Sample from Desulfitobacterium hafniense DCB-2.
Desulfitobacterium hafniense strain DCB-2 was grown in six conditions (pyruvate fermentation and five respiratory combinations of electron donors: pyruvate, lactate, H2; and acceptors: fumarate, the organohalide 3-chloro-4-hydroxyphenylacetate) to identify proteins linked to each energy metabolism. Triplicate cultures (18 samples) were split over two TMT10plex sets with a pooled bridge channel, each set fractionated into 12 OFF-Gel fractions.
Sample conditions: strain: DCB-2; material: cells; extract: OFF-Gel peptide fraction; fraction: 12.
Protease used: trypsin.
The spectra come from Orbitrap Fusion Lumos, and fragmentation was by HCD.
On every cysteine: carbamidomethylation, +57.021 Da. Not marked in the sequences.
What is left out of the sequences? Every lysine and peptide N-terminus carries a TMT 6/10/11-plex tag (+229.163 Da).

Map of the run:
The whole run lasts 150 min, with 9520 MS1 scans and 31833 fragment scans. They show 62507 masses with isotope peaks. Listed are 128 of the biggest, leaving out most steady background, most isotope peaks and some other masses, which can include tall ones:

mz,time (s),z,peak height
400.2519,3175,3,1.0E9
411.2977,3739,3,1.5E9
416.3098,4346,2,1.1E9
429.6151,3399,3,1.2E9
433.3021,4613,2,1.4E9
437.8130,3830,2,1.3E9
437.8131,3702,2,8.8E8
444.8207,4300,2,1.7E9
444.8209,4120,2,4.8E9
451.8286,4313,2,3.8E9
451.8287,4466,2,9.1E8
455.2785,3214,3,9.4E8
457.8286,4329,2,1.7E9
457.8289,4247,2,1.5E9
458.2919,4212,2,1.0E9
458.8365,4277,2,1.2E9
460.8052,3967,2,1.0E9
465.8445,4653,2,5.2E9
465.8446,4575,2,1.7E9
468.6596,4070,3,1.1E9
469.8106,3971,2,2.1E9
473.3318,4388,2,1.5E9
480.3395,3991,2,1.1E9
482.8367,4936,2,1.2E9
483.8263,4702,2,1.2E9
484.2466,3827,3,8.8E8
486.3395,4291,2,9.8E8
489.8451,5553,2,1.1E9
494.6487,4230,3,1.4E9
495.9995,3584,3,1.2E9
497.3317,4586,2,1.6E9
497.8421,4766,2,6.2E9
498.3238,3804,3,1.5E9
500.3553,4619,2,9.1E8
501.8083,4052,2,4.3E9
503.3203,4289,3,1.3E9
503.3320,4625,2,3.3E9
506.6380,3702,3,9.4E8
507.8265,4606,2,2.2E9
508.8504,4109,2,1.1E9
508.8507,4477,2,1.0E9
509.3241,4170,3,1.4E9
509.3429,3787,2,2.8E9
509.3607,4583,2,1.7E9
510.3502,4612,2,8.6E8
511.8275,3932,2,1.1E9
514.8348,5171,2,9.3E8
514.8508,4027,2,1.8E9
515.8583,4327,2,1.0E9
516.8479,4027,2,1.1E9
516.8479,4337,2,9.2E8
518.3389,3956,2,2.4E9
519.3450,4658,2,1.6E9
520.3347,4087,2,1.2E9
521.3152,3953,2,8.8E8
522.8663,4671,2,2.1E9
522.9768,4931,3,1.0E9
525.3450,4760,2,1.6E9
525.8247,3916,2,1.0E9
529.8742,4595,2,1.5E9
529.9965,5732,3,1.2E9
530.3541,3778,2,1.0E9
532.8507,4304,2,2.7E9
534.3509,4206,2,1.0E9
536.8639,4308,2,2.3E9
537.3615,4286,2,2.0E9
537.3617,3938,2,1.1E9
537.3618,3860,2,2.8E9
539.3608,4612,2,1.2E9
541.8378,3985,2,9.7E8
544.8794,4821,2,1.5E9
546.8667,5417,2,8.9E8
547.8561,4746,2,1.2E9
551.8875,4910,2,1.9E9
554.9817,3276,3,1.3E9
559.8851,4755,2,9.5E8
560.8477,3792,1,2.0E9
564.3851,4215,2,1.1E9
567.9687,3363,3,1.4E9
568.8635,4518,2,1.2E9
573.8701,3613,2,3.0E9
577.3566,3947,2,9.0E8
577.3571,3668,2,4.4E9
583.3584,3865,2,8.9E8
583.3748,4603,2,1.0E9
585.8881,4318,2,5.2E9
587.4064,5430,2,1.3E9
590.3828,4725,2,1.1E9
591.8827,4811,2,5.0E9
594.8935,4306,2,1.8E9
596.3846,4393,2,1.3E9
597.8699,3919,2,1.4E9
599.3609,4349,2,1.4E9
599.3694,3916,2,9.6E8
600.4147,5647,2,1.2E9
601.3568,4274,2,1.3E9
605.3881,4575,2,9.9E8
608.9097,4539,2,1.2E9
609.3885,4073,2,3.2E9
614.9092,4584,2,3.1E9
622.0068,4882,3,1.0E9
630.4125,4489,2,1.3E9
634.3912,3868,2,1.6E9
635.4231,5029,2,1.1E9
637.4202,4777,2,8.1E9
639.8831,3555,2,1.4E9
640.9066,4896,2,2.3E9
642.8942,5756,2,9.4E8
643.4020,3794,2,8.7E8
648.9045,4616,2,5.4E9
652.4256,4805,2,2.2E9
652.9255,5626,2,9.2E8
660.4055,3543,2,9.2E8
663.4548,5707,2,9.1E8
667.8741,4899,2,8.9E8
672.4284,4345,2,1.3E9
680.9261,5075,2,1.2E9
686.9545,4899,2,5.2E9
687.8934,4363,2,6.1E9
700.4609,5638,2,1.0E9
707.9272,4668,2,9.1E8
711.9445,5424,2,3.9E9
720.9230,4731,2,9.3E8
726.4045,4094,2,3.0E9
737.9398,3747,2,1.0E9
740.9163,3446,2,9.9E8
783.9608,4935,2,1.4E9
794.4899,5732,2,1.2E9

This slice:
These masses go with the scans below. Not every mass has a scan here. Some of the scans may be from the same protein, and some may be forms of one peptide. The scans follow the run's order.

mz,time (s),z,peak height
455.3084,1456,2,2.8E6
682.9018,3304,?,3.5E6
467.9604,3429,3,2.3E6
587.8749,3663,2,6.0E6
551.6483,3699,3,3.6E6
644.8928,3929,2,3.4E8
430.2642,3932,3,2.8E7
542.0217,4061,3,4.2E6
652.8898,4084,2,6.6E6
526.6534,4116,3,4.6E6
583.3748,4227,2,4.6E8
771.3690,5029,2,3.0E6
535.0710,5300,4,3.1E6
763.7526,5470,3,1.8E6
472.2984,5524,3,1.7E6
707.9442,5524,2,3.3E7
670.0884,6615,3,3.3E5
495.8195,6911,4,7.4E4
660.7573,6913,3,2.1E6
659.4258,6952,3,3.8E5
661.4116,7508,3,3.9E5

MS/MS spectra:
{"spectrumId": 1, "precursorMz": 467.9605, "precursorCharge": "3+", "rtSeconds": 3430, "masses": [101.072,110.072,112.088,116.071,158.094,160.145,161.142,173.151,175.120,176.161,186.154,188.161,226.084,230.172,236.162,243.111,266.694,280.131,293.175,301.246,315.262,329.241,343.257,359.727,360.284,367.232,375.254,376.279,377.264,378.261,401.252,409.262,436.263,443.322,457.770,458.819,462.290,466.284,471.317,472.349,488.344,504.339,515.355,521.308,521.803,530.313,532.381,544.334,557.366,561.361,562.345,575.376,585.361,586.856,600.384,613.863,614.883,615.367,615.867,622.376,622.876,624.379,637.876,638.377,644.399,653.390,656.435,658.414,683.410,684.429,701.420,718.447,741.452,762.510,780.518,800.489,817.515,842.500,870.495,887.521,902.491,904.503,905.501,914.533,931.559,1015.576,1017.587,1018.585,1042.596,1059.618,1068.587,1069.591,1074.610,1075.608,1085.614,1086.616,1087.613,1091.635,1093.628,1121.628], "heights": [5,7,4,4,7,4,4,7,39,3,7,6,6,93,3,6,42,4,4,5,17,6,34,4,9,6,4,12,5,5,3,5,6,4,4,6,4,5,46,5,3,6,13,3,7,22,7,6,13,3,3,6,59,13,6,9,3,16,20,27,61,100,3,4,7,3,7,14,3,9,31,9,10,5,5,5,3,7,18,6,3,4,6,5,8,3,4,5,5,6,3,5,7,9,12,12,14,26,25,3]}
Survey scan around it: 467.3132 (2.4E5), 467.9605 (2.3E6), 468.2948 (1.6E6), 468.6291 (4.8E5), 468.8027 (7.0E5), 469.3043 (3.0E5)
Identified fragments: 175.120: y1 +R; 532.381: y2 +K; 266.694: y2²⁺; 718.447: y4 +GE; 359.727: y4²⁺; 817.515: y5 +V; 409.262: y5²⁺; 931.559: y6 +N; 466.284: y6²⁺; 1059.618: y7 +Q; 530.313: y7²⁺; 343.257: b1 +I; 471.317: b2 +Q; 585.361: b3 +N; 684.429: b4 +V; 741.452: b5 +G; 870.495: b6 +E; 158.094: y1-NH3; 515.355: y2-NH3; 644.399: y3-NH3; 701.420: y4-NH3; 800.489: y5-NH3; 914.533: y6-NH3; 457.770: y6-NH3²⁺; 1042.596: y7-NH3; 521.308: y7-H2O²⁺; 521.803: y7-NH3²⁺; 315.262: a1; 443.322: a2; 557.366: a3; 656.435: a4; 842.500: a6; 462.290: precursor-NH3³⁺; 544.334: internal GEK; 101.072: imm(Q); 112.088: imm(R-NH3); 230.172: cleaved tag
Suggested sequence: IQNVGEKR
Confidence in the match: 99%

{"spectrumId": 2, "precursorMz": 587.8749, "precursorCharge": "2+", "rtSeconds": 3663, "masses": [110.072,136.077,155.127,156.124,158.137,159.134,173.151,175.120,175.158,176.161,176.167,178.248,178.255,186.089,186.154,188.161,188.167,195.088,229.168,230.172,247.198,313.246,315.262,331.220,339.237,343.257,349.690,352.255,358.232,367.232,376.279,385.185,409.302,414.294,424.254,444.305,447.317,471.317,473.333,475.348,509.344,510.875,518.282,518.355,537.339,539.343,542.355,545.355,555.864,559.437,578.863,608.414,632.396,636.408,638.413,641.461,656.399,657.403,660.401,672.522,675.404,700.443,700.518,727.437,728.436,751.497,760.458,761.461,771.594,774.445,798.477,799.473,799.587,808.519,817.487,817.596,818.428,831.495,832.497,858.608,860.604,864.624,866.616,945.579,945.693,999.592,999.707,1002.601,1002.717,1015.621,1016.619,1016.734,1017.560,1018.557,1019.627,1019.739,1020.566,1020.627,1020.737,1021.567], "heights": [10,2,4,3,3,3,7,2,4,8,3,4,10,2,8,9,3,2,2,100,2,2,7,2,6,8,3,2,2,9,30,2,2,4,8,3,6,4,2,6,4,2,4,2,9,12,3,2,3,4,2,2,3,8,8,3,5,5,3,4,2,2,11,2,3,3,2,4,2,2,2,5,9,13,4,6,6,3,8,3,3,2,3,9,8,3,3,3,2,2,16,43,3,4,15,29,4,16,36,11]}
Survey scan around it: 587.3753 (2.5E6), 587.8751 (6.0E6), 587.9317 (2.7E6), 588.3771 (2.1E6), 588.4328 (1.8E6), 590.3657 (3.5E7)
Identified fragments: 376.279: y1 +K; 447.317: y2 +A; 518.355: y3 +A; 632.396: y4 +N; 760.458: y6 +GA; 831.495: y7 +A; 343.257: b1 +L; 414.294: b2 +A; 471.317: b3 +G; 542.355: b4 +A; 656.399: b5 +N; 727.437: b6 +A; 798.477: b7 +A; 315.262: a1; 578.863: precursor-NH3²⁺; 230.172: cleaved tag; 657.403: b5 13C; 728.436: b6 13C; 761.461: y6 13C; 799.473: b7 13C; 832.497: y7 13C
Suggested sequence: LAGANAAK selected as M+1
Confidence in the match: 85%

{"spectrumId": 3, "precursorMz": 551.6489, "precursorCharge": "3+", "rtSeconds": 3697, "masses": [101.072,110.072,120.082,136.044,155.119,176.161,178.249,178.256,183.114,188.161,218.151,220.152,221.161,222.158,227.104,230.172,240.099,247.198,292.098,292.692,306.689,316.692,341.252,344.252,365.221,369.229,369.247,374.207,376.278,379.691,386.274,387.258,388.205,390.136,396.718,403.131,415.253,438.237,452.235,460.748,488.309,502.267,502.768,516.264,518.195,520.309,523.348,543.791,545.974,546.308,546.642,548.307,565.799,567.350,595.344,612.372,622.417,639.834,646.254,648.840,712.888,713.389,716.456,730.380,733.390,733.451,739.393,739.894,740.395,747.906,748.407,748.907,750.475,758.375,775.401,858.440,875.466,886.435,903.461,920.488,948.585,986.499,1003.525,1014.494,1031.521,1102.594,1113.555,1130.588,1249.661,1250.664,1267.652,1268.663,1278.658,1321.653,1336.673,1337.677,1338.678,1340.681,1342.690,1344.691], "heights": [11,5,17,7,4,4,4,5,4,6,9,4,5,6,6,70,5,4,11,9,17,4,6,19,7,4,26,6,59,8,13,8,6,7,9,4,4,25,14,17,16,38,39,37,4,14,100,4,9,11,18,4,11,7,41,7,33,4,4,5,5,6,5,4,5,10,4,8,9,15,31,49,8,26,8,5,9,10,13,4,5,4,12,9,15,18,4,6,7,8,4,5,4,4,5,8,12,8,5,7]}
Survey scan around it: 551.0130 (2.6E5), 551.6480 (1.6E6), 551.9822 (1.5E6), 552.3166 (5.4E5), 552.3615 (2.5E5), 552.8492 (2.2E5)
Identified fragments: none made
Suggested sequence: no peptide assigned

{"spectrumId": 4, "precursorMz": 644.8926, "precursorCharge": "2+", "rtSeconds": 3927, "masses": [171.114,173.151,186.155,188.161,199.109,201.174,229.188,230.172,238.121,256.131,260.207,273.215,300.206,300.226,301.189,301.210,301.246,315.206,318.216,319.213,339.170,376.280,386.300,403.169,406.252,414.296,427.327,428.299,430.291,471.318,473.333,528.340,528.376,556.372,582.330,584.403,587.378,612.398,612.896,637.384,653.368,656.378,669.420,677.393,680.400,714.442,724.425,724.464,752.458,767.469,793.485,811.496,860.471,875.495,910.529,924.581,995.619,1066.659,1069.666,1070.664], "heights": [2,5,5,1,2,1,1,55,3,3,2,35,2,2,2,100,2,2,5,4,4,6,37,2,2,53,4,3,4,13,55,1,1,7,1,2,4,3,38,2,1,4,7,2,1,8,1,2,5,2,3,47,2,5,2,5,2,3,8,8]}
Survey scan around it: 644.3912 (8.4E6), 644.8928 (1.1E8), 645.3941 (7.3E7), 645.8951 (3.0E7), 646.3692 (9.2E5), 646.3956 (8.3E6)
Identified fragments: 376.280: y1 +K; 473.333: y2 +P; 677.393: y4 +GM[+15.9949]; 875.495: y6 +PT; 301.210: b1 +A; 414.296: b2 +I; 612.398: b4 +PT; 669.420: b5 +G; 556.372: y3-CH4SO; 714.442: y5-CH4SO; 811.496: y6-CH4SO; 924.581: y7-CH4SO; 752.458: b6-CH4SO; 273.215: a1; 386.300: a2; 584.403: a4; 612.896: precursor-CH4SO²⁺; 171.114: internal PT-CO; 199.109: internal PT; 238.121: internal PTG-H2O; 256.131: internal PTG; 403.169: internal PTGM[+15.9949]; 230.172: cleaved tag
Suggested sequence: AIPTGM[+15.9949]PK
Confidence in the match: 99%

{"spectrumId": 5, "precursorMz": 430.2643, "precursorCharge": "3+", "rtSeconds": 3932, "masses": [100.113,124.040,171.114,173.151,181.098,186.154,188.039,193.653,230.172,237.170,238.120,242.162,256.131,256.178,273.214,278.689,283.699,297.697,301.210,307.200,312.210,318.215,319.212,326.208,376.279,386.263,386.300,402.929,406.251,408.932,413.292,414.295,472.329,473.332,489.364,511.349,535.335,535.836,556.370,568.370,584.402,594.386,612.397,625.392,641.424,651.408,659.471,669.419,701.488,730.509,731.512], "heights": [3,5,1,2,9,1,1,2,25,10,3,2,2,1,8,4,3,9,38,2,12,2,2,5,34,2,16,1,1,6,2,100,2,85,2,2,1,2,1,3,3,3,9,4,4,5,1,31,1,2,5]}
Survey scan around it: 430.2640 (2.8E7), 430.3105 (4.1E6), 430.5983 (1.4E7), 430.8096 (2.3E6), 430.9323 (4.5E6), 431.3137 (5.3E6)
Same neutral mass as scan 4, at another charge and at about the same time. Shared peaks include that scan's b1, b2, b4, b5, y1 and y2.
Identified fragments: 376.279: y1 +K; 473.332: y2 +P; 237.170: y2²⁺; 301.210: b1 +A; 414.295: b2 +I; 511.349: b3 +P; 612.397: b4 +T; 669.419: b5 +G; 556.370: y3-CH4SO; 594.386: b4-H2O; 651.408: b5-H2O; 273.214: a1; 386.300: a2; 584.402: a4; 641.424: a5; 408.932: precursor-CH4SO³⁺; 238.120: internal PTG-H2O; 256.131: internal PTG; 230.172: cleaved tag
Suggested sequence: AIPTGM[+15.9949]PK
Confidence in the match: 99%

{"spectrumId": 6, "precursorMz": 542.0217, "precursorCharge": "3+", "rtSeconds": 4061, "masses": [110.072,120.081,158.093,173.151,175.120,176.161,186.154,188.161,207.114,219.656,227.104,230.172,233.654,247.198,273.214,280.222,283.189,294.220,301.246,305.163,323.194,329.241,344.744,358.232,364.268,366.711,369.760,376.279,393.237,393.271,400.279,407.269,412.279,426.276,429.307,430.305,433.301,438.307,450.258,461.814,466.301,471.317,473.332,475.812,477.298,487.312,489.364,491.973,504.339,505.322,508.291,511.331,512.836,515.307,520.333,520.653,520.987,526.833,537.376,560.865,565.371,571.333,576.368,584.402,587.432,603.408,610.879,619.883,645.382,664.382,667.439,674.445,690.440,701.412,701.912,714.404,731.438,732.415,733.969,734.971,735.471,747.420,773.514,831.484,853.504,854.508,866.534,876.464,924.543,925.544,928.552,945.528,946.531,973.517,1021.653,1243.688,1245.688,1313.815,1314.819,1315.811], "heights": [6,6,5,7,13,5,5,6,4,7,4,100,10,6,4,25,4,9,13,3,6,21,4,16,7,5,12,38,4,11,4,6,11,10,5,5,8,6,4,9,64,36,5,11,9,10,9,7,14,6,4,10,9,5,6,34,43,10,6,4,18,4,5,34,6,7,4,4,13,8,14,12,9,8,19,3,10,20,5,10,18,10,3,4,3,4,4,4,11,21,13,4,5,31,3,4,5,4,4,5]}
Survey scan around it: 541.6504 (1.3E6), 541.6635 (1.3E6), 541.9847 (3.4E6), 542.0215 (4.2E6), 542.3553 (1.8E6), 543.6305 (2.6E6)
Identified fragments: 376.279: y1 +K; 433.301: y2 +G; 504.339: y3 +A; 603.408: y4 +V; 674.445: y5 +A; 773.514: y6 +V; 344.744: b2²⁺ +TK; 426.276: b3²⁺ +Y; 475.812: b4²⁺ +V; 1021.653: b5 +A; 511.331: b5²⁺; 560.865: b6²⁺ +V; 487.312: y3-NH3; 230.172: cleaved tag
Suggested sequence: TKYVAVAGK
Confidence in the match: 85%

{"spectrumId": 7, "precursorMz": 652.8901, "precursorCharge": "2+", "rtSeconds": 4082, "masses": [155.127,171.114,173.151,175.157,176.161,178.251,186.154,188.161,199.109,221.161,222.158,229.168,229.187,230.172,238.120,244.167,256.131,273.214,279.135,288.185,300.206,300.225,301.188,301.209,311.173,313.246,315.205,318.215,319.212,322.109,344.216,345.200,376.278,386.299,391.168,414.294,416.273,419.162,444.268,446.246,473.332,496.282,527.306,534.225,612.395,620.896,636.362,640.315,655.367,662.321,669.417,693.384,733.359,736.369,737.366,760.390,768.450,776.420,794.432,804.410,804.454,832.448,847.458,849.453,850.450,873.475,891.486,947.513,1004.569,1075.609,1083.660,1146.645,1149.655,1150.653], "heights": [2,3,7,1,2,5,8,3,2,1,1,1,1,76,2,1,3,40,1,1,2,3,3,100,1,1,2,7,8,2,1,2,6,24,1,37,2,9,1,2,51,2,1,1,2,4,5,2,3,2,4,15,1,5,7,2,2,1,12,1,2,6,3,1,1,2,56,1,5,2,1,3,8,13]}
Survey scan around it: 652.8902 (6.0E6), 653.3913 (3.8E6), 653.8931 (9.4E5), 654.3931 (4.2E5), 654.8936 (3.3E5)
Against scan 5, this peptide measures about 15.99 Da heavier. Recurring here: that scan's b1, b2, b4, b5, y1 and y2.
Identified fragments: 376.278: y1 +K; 473.332: y2 +P; 636.362: y3 +M[+31.9898]; 693.384: y4 +G; 794.432: y5 +T; 891.486: y6 +P; 446.246: y6²⁺; 1004.569: y7 +I; 301.209: b1 +A; 414.294: b2 +I; 612.395: b4 +PT; 669.417: b5 +G; 832.448: b6 +M[+31.9898]; 776.420: y5-H2O; 873.475: y6-H2O; 273.214: a1; 386.299: a2; 804.454: a6; 171.114: internal PT-CO; 199.109: internal PT; 238.120: internal PTG-H2O; 256.131: internal PTG; 322.109: internal TGM[+31.9898]; 419.162: internal PTGM[+31.9898]; 230.172: cleaved tag
Suggested sequence: AIPTGM[+31.9898]PK
Confidence in the match: 90%

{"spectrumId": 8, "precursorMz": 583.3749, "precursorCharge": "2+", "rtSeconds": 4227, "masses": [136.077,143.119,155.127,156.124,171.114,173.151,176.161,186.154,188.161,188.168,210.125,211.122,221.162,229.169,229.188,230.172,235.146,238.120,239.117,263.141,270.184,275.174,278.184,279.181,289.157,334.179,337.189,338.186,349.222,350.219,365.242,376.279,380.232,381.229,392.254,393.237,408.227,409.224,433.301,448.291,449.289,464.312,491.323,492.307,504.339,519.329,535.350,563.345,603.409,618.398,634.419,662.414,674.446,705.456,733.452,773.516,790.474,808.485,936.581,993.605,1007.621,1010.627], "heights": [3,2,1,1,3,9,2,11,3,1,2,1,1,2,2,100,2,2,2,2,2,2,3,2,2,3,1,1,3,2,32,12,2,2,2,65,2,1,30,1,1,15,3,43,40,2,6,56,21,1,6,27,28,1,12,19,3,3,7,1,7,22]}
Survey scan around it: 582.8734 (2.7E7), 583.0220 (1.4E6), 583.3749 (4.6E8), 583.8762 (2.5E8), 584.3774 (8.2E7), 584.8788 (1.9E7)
Against scan 6, this peptide measures about 458.31 Da lighter. The peaks in common include that scan's y1, y2, y3, y4, y5 and y6. Moved by the same mass: that scan's b5 to 563.345 (b3 here).
Identified fragments: 376.279: y1 +K; 433.301: y2 +G; 504.339: y3 +A; 603.409: y4 +V; 674.446: y5 +A; 773.516: y6 +V; 393.237: b1 +Y; 492.307: b2 +V; 563.345: b3 +A; 662.414: b4 +V; 733.452: b5 +A; 790.474: b6 +G; 365.242: a1; 464.312: a2; 535.350: a3; 634.419: a4; 705.456: a5; 143.119: internal VA-CO; 171.114: internal VA; 270.184: internal VAV; 136.077: imm(Y); 230.172: cleaved tag
Suggested sequence: YVAVAGK
Confidence in the match: 99%

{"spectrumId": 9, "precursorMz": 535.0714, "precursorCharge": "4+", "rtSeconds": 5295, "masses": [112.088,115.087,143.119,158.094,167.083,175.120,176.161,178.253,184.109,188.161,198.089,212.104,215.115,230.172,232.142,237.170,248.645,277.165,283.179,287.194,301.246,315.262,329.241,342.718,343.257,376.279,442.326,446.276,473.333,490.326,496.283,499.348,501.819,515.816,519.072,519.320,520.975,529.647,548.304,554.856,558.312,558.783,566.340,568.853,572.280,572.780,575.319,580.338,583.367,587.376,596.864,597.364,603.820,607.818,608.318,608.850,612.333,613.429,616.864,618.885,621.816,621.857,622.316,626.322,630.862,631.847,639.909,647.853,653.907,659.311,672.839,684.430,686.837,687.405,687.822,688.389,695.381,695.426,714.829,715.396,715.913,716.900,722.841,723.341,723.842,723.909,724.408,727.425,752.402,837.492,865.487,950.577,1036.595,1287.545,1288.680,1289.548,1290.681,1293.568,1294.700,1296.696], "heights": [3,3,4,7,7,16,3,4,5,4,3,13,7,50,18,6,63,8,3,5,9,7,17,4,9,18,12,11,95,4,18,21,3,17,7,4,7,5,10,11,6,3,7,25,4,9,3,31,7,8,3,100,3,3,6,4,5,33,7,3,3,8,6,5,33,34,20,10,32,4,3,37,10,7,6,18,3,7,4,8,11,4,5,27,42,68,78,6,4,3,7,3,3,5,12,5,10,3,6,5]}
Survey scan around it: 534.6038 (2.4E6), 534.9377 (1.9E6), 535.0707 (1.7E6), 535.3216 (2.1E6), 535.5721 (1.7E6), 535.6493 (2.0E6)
Identified fragments: none made
Suggested sequence: no peptide assigned

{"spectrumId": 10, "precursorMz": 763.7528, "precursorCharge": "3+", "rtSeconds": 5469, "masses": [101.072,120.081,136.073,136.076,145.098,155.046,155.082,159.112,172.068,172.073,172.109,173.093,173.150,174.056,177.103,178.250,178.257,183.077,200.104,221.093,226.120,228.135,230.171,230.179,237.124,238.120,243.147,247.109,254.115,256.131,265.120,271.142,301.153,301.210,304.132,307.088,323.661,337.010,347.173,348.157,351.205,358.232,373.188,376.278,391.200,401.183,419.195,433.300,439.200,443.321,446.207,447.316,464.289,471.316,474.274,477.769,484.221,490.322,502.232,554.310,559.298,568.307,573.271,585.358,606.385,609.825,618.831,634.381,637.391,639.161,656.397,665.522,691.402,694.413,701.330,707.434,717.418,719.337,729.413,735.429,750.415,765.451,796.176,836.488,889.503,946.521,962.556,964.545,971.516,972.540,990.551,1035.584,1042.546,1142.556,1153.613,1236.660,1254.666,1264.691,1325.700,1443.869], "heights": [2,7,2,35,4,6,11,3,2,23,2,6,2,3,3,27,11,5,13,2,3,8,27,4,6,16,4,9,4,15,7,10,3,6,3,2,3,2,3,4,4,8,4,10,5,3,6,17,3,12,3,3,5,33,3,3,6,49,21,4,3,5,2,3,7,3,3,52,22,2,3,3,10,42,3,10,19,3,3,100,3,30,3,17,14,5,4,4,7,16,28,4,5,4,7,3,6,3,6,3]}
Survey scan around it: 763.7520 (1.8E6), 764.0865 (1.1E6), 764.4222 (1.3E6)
Identified fragments: 376.278: y1 +K; 433.300: y2 +G; 490.322: y3 +G; 637.391: y4 +F; 694.413: y5 +G; 765.451: y6 +A; 836.488: y7 +A; 964.545: y8 +Q; 1035.584: y9 +A; 301.210: b1 +A; 358.232: b2 +G; 471.316: b3 +I; 634.381: b4 +Y; 735.429: b5 +T; 889.503: b7 +PG; 990.551: b8 +T; 1153.613: b9 +Y; 1254.666: b10 +T; 1325.700: b11 +A; 717.418: b5-H2O; 972.540: b8-H2O; 1236.660: b10-H2O; 443.321: a3; 606.385: a4; 707.434: a5; 962.556: a8; 145.098: internal TA-CO; 155.082: internal PG; 172.109: internal AQ-CO; 173.093: internal TA; 200.104: internal AQ; 237.124: internal YT-CO; 238.120: internal TPG-H2O; 247.109: internal YT-H2O; 256.131: internal TPG; 265.120: internal YT; 271.142: internal AQA; 301.153: internal TAQ; 347.173: internal AAGF; 419.195: internal YTPG; 101.072: imm(Q); 120.081: imm(F); 136.076: imm(Y); 230.171: cleaved tag
Suggested sequence: AGIYTPGTYTAQAAGFGGK
Confidence in the match: 99%

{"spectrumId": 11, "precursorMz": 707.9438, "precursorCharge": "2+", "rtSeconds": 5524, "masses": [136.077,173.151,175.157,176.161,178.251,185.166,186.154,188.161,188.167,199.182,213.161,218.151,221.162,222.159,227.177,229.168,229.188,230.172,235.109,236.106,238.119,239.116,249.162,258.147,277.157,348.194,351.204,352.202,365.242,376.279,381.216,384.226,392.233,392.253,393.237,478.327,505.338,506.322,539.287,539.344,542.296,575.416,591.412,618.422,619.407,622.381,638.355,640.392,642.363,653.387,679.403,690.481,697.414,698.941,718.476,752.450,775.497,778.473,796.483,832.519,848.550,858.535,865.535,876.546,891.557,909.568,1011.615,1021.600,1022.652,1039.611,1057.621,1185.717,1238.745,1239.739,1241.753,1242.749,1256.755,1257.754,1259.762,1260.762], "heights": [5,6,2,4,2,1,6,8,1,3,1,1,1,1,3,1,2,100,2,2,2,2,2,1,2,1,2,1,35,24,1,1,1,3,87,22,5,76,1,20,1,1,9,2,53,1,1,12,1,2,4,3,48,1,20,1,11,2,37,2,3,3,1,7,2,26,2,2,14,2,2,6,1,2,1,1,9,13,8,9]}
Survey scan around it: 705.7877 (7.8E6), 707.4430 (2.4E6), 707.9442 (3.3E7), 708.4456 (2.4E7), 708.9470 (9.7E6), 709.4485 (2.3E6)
Identified fragments: 376.279: y1 +K; 539.344: y2 +Y; 640.392: y3 +T; 697.414: y4 +G; 796.483: y5 +V; 909.568: y6 +I; 1022.652: y7 +I; 393.237: b1 +Y; 506.322: b2 +I; 619.407: b3 +I; 718.476: b4 +V; 775.497: b5 +G; 876.546: b6 +T; 1039.611: b7 +Y; 622.381: y3-H2O; 679.403: y4-H2O; 778.473: y5-H2O; 891.557: y6-H2O; 858.535: b6-H2O; 1021.600: b7-H2O; 365.242: a1; 478.327: a2; 591.412: a3; 690.481: a4; 848.550: a6; 1011.615: a7; 698.941: precursor-H2O²⁺; 185.166: internal IV-CO; 199.182: internal II-CO; 213.161: internal IV; 227.177: internal II; 258.147: internal VGT; 136.077: imm(Y); 230.172: cleaved tag
Suggested sequence: YIIVGTYK
Confidence in the match: 99%

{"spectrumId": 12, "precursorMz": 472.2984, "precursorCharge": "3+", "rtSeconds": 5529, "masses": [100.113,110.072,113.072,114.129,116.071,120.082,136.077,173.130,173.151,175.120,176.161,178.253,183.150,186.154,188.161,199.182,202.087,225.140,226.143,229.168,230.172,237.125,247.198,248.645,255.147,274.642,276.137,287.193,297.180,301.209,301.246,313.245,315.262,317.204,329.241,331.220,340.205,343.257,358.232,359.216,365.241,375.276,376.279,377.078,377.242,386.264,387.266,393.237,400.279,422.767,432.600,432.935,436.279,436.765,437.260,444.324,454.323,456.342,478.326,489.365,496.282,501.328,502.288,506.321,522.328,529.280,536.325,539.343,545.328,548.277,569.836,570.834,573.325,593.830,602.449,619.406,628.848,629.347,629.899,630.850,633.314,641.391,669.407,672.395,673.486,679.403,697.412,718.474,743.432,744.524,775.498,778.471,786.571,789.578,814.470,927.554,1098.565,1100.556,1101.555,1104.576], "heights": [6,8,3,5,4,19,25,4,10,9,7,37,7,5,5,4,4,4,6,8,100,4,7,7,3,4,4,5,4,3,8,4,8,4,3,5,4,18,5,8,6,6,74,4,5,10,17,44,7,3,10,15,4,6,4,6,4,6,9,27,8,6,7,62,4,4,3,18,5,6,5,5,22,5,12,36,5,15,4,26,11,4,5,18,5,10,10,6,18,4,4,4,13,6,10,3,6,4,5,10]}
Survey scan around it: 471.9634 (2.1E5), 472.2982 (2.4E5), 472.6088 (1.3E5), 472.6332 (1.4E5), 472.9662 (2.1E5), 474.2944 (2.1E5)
Same neutral mass as scan 11, in a different charge state and at about the same time. Recurring here: scan 11's b1, b2, b3, b4, b5, y1, y2 and y4.
Identified fragments: 376.279: y1 +K; 539.343: y2 +Y; 697.412: y4 +GT; 393.237: b1 +Y; 506.321: b2 +I; 619.406: b3 +I; 718.474: b4 +V; 775.498: b5 +G; 679.403: y4-H2O; 340.205: y4-H2O²⁺; 778.471: y5-H2O; 365.241: a1; 478.326: a2; 136.077: imm(Y); 230.172: cleaved tag
Suggested sequence: YIIVGTYK
Confidence in the match: 99%

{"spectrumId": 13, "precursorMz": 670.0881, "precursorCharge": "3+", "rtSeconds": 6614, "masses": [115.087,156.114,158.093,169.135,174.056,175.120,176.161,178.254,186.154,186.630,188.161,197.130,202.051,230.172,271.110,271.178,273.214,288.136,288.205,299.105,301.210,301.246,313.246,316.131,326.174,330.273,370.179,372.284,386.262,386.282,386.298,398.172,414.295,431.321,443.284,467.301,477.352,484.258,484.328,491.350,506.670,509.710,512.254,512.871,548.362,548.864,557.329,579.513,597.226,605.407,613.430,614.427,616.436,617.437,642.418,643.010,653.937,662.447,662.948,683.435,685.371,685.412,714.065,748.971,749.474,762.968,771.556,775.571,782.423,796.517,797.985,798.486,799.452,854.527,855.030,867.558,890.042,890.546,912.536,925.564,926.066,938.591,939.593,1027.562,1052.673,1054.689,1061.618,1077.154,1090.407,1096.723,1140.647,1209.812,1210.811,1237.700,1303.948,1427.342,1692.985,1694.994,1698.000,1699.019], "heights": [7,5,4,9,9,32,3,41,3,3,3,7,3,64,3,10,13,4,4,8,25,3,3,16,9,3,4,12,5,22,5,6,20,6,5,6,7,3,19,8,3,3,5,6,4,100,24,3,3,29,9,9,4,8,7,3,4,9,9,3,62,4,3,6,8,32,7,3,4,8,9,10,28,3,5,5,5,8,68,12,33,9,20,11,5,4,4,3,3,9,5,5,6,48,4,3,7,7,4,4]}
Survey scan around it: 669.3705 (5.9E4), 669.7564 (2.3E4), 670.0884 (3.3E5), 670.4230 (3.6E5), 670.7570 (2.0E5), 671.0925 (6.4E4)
Identified fragments: 175.120: y1 +R; 288.205: y2 +L; 484.328: y4 +PV; 799.452: y6 +PW[+31.9898]; 912.536: y7 +L; 1027.562: y8 +D; 1140.647: y9 +L; 1237.700: y10 +P; 797.985: y11²⁺ +K; 854.527: y12²⁺ +I; 301.210: b1 +A; 414.295: b2 +I; 771.556: b3 +K; 386.282: b3²⁺; 491.350: b5²⁺ +PL; 1096.723: b6 +D; 548.864: b6²⁺; 1209.812: b7 +L; 605.407: b7²⁺; 653.937: b8²⁺ +P; 762.968: b9²⁺ +W[+31.9898]; 158.093: y1-NH3; 271.178: y2-NH3; 467.301: y4-NH3; 685.371: y5-NH3; 782.423: y6-NH3; 273.214: a1; 386.298: a2; 169.135: internal PV-CO; 197.130: internal PV; 288.136: internal PW[+31.9898]-CO; 316.131: internal PW[+31.9898]; 326.174: internal PLD; 512.254: internal PW[+31.9898]PV; 683.435: internal KPLD; 230.172: cleaved tag; 798.486: y11²⁺ 13C; 855.030: y12²⁺ 13C; 1210.811: b7 13C
Suggested sequence: AIKPLDLPW[+31.9898]PVLR
Confidence in the match: 90%

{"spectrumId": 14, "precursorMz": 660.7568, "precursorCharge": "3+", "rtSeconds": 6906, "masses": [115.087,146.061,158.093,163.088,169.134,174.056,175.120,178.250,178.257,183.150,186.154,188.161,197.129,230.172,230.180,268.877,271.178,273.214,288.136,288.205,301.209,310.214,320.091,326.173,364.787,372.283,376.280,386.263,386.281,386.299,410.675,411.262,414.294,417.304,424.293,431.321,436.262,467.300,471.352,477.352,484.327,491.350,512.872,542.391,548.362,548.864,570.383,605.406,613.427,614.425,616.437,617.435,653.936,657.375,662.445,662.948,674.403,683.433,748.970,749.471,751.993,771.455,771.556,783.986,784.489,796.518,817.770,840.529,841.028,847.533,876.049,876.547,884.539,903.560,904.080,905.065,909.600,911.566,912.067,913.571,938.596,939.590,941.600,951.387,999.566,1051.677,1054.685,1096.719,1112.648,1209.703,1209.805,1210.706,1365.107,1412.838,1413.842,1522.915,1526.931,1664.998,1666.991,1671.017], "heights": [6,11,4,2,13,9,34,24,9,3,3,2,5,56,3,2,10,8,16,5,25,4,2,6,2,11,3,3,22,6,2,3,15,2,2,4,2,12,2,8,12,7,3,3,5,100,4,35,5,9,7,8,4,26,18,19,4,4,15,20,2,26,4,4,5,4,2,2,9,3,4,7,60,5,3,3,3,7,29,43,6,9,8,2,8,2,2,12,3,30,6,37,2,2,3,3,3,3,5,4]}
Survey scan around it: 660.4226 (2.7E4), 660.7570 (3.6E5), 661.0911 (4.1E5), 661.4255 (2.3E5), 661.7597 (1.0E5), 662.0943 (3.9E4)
Against scan 13, this peptide measures about 27.99 Da lighter. Shared peaks include scan 13's b6, b6²⁺, b7, b7²⁺, b8²⁺, y1, y2 and y4. Shifted by that mass, divided by the ion's charge: scan 13's b9²⁺ to 748.970, y6 to 771.455, y7 to 884.539, y8 to 999.566, y9 to 1112.648.
Identified fragments: 175.120: y1 +R; 288.205: y2 +L; 484.327: y4 +PV; 674.403: y5 +W[+3.9949]; 771.455: y6 +P; 884.539: y7 +L; 999.566: y8 +D; 1112.648: y9 +L; 1209.703: y10 +P; 783.986: y11²⁺ +K; 840.529: y12²⁺ +I; 301.209: b1 +A; 414.294: b2 +I; 771.556: b3 +K; 386.281: b3²⁺; 491.350: b5²⁺ +PL; 1096.719: b6 +D; 548.864: b6²⁺; 1209.805: b7 +L; 605.406: b7²⁺; 653.936: b8²⁺ +P; 748.970: b9²⁺ +W[+3.9949]; 158.093: y1-NH3; 271.178: y2-NH3; 467.300: y4-NH3; 657.375: y5-NH3; 273.214: a1; 386.299: a2; 169.134: internal PV-CO; 197.129: internal PV; 288.136: internal PW[+3.9949]; 310.214: internal PVL; 326.173: internal PLD; 471.352: internal IK; 683.433: internal KPLD; 230.172: cleaved tag; 749.471: b9²⁺ 13C; 784.489: y11²⁺ 13C; 1210.706: y10 13C
Suggested sequence: AIKPLDLPW[+3.9949]PVLR
Confidence in the match: 90%

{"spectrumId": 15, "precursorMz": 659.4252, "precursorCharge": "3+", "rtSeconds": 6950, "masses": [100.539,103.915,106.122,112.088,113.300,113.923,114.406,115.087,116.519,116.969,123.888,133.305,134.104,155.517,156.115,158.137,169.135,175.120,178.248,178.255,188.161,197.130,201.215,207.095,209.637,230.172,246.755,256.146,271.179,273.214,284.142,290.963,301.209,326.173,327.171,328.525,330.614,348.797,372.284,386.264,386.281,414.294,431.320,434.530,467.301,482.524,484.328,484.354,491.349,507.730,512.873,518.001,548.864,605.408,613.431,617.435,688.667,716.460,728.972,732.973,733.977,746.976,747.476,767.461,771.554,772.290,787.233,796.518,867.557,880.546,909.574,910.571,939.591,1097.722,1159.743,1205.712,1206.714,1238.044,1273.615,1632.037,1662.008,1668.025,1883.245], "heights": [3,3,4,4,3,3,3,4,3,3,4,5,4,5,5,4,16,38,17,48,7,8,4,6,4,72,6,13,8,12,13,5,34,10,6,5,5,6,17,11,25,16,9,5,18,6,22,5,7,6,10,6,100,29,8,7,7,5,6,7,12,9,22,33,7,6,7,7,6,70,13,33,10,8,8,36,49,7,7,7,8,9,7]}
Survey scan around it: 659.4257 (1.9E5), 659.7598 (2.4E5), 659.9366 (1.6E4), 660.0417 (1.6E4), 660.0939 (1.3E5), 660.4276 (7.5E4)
Compared with scan 14, this peptide measures about 3.99 Da lighter. Shared peaks include that scan's b2, b3, b3²⁺, b5²⁺, b6²⁺, b7²⁺, y1 and y4. Moved by the same mass, divided by the ion's charge: that scan's b9²⁺ to 746.976, y6 to 767.461, y7 to 880.546, y10 to 1205.712.
Identified fragments: 175.120: y1 +R; 484.328: y4 +PVL; 767.461: y6 +PW; 880.546: y7 +L; 1205.712: y10 +PLD; 301.209: b1 +A; 414.294: b2 +I; 771.554: b3 +K; 386.281: b3²⁺; 491.349: b5²⁺ +PL; 548.864: b6²⁺ +D; 605.408: b7²⁺ +L; 746.976: b9²⁺ +PW; 271.179: y2-NH3; 467.301: y4-NH3; 273.214: a1; 169.135: internal PV-CO; 197.130: internal PV; 256.146: internal PW-CO; 284.142: internal PW; 326.173: internal PLD; 112.088: imm(R-NH3); 230.172: cleaved tag; 1206.714: y10 13C
Suggested sequence: AIKPLDLPWPVLR
Confidence in the match: 99%

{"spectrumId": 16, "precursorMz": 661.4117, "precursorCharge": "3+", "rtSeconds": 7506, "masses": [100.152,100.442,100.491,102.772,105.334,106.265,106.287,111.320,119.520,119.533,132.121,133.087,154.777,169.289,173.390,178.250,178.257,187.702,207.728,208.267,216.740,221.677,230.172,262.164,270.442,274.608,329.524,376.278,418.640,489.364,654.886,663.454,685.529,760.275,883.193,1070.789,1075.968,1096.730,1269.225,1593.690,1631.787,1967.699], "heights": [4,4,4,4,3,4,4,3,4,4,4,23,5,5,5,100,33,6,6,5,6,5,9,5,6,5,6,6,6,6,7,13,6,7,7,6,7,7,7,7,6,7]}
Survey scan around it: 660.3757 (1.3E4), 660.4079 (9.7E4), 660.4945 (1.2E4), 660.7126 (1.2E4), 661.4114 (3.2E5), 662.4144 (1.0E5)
Identified fragments: none made
Suggested sequence: none found

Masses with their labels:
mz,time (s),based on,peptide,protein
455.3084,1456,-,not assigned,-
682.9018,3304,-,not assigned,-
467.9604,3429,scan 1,IQNVGEKR,Uncharacterized protein (B8G1A5)
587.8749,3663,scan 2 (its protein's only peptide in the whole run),LAGANAAK selected as M+1,Urocanate reductase (B8FPP0) (rests on one peptide)
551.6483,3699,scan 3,not assigned,-
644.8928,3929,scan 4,AIPTGM[+15.9949]PK,Cobyrinic acid ac-diamide synthase (B8FX99)
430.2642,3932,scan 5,AIPTGM[+15.9949]PK,Cobyrinic acid ac-diamide synthase (B8FX99)
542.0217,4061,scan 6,TKYVAVAGK,Cobyrinic acid ac-diamide synthase (B8FX99)
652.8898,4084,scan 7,AIPTGM[+31.9898]PK,Cobyrinic acid ac-diamide synthase (B8FX99)
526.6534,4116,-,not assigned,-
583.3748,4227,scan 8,YVAVAGK,Cobyrinic acid ac-diamide synthase (B8FX99)
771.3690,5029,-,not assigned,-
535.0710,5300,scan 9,not assigned,-
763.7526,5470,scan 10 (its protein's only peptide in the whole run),AGIYTPGTYTAQAAGFGGK,Urocanate reductase (B8FPP0) (rests on one peptide)
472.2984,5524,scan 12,YIIVGTYK,Uncharacterized protein (B8G1A5)
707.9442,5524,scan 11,YIIVGTYK,Uncharacterized protein (B8G1A5)
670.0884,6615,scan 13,AIKPLDLPW[+31.9898]PVLR,Uncharacterized protein (B8G1A5)
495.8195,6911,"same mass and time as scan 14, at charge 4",AIKPLDLPW[+3.9949]PVLR,Uncharacterized protein (B8G1A5)
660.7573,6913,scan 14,AIKPLDLPW[+3.9949]PVLR,Uncharacterized protein (B8G1A5)
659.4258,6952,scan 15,AIKPLDLPWPVLR,Uncharacterized protein (B8G1A5)
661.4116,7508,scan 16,not assigned,-

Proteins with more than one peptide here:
- Scans 1, 11, 12, 13, 14 and 15: 3 peptides of Uncharacterized protein (Dhaf_1263, B8G1A5). These scans cover residues 92-99 and 137-157 of its 162 residues.
- Scans 2 and 10: 2 peptides of Urocanate reductase (Dhaf_1658, B8FPP0). These scans cover residues 33-51 and 703-710 of its 715 residues.
- Scans 4, 5, 6, 7 and 8: 3 peptides of Cobyrinic acid ac-diamide synthase (Dhaf_2794, B8FX99). These scans cover residues 2-10 and 70-77 of its 251 residues.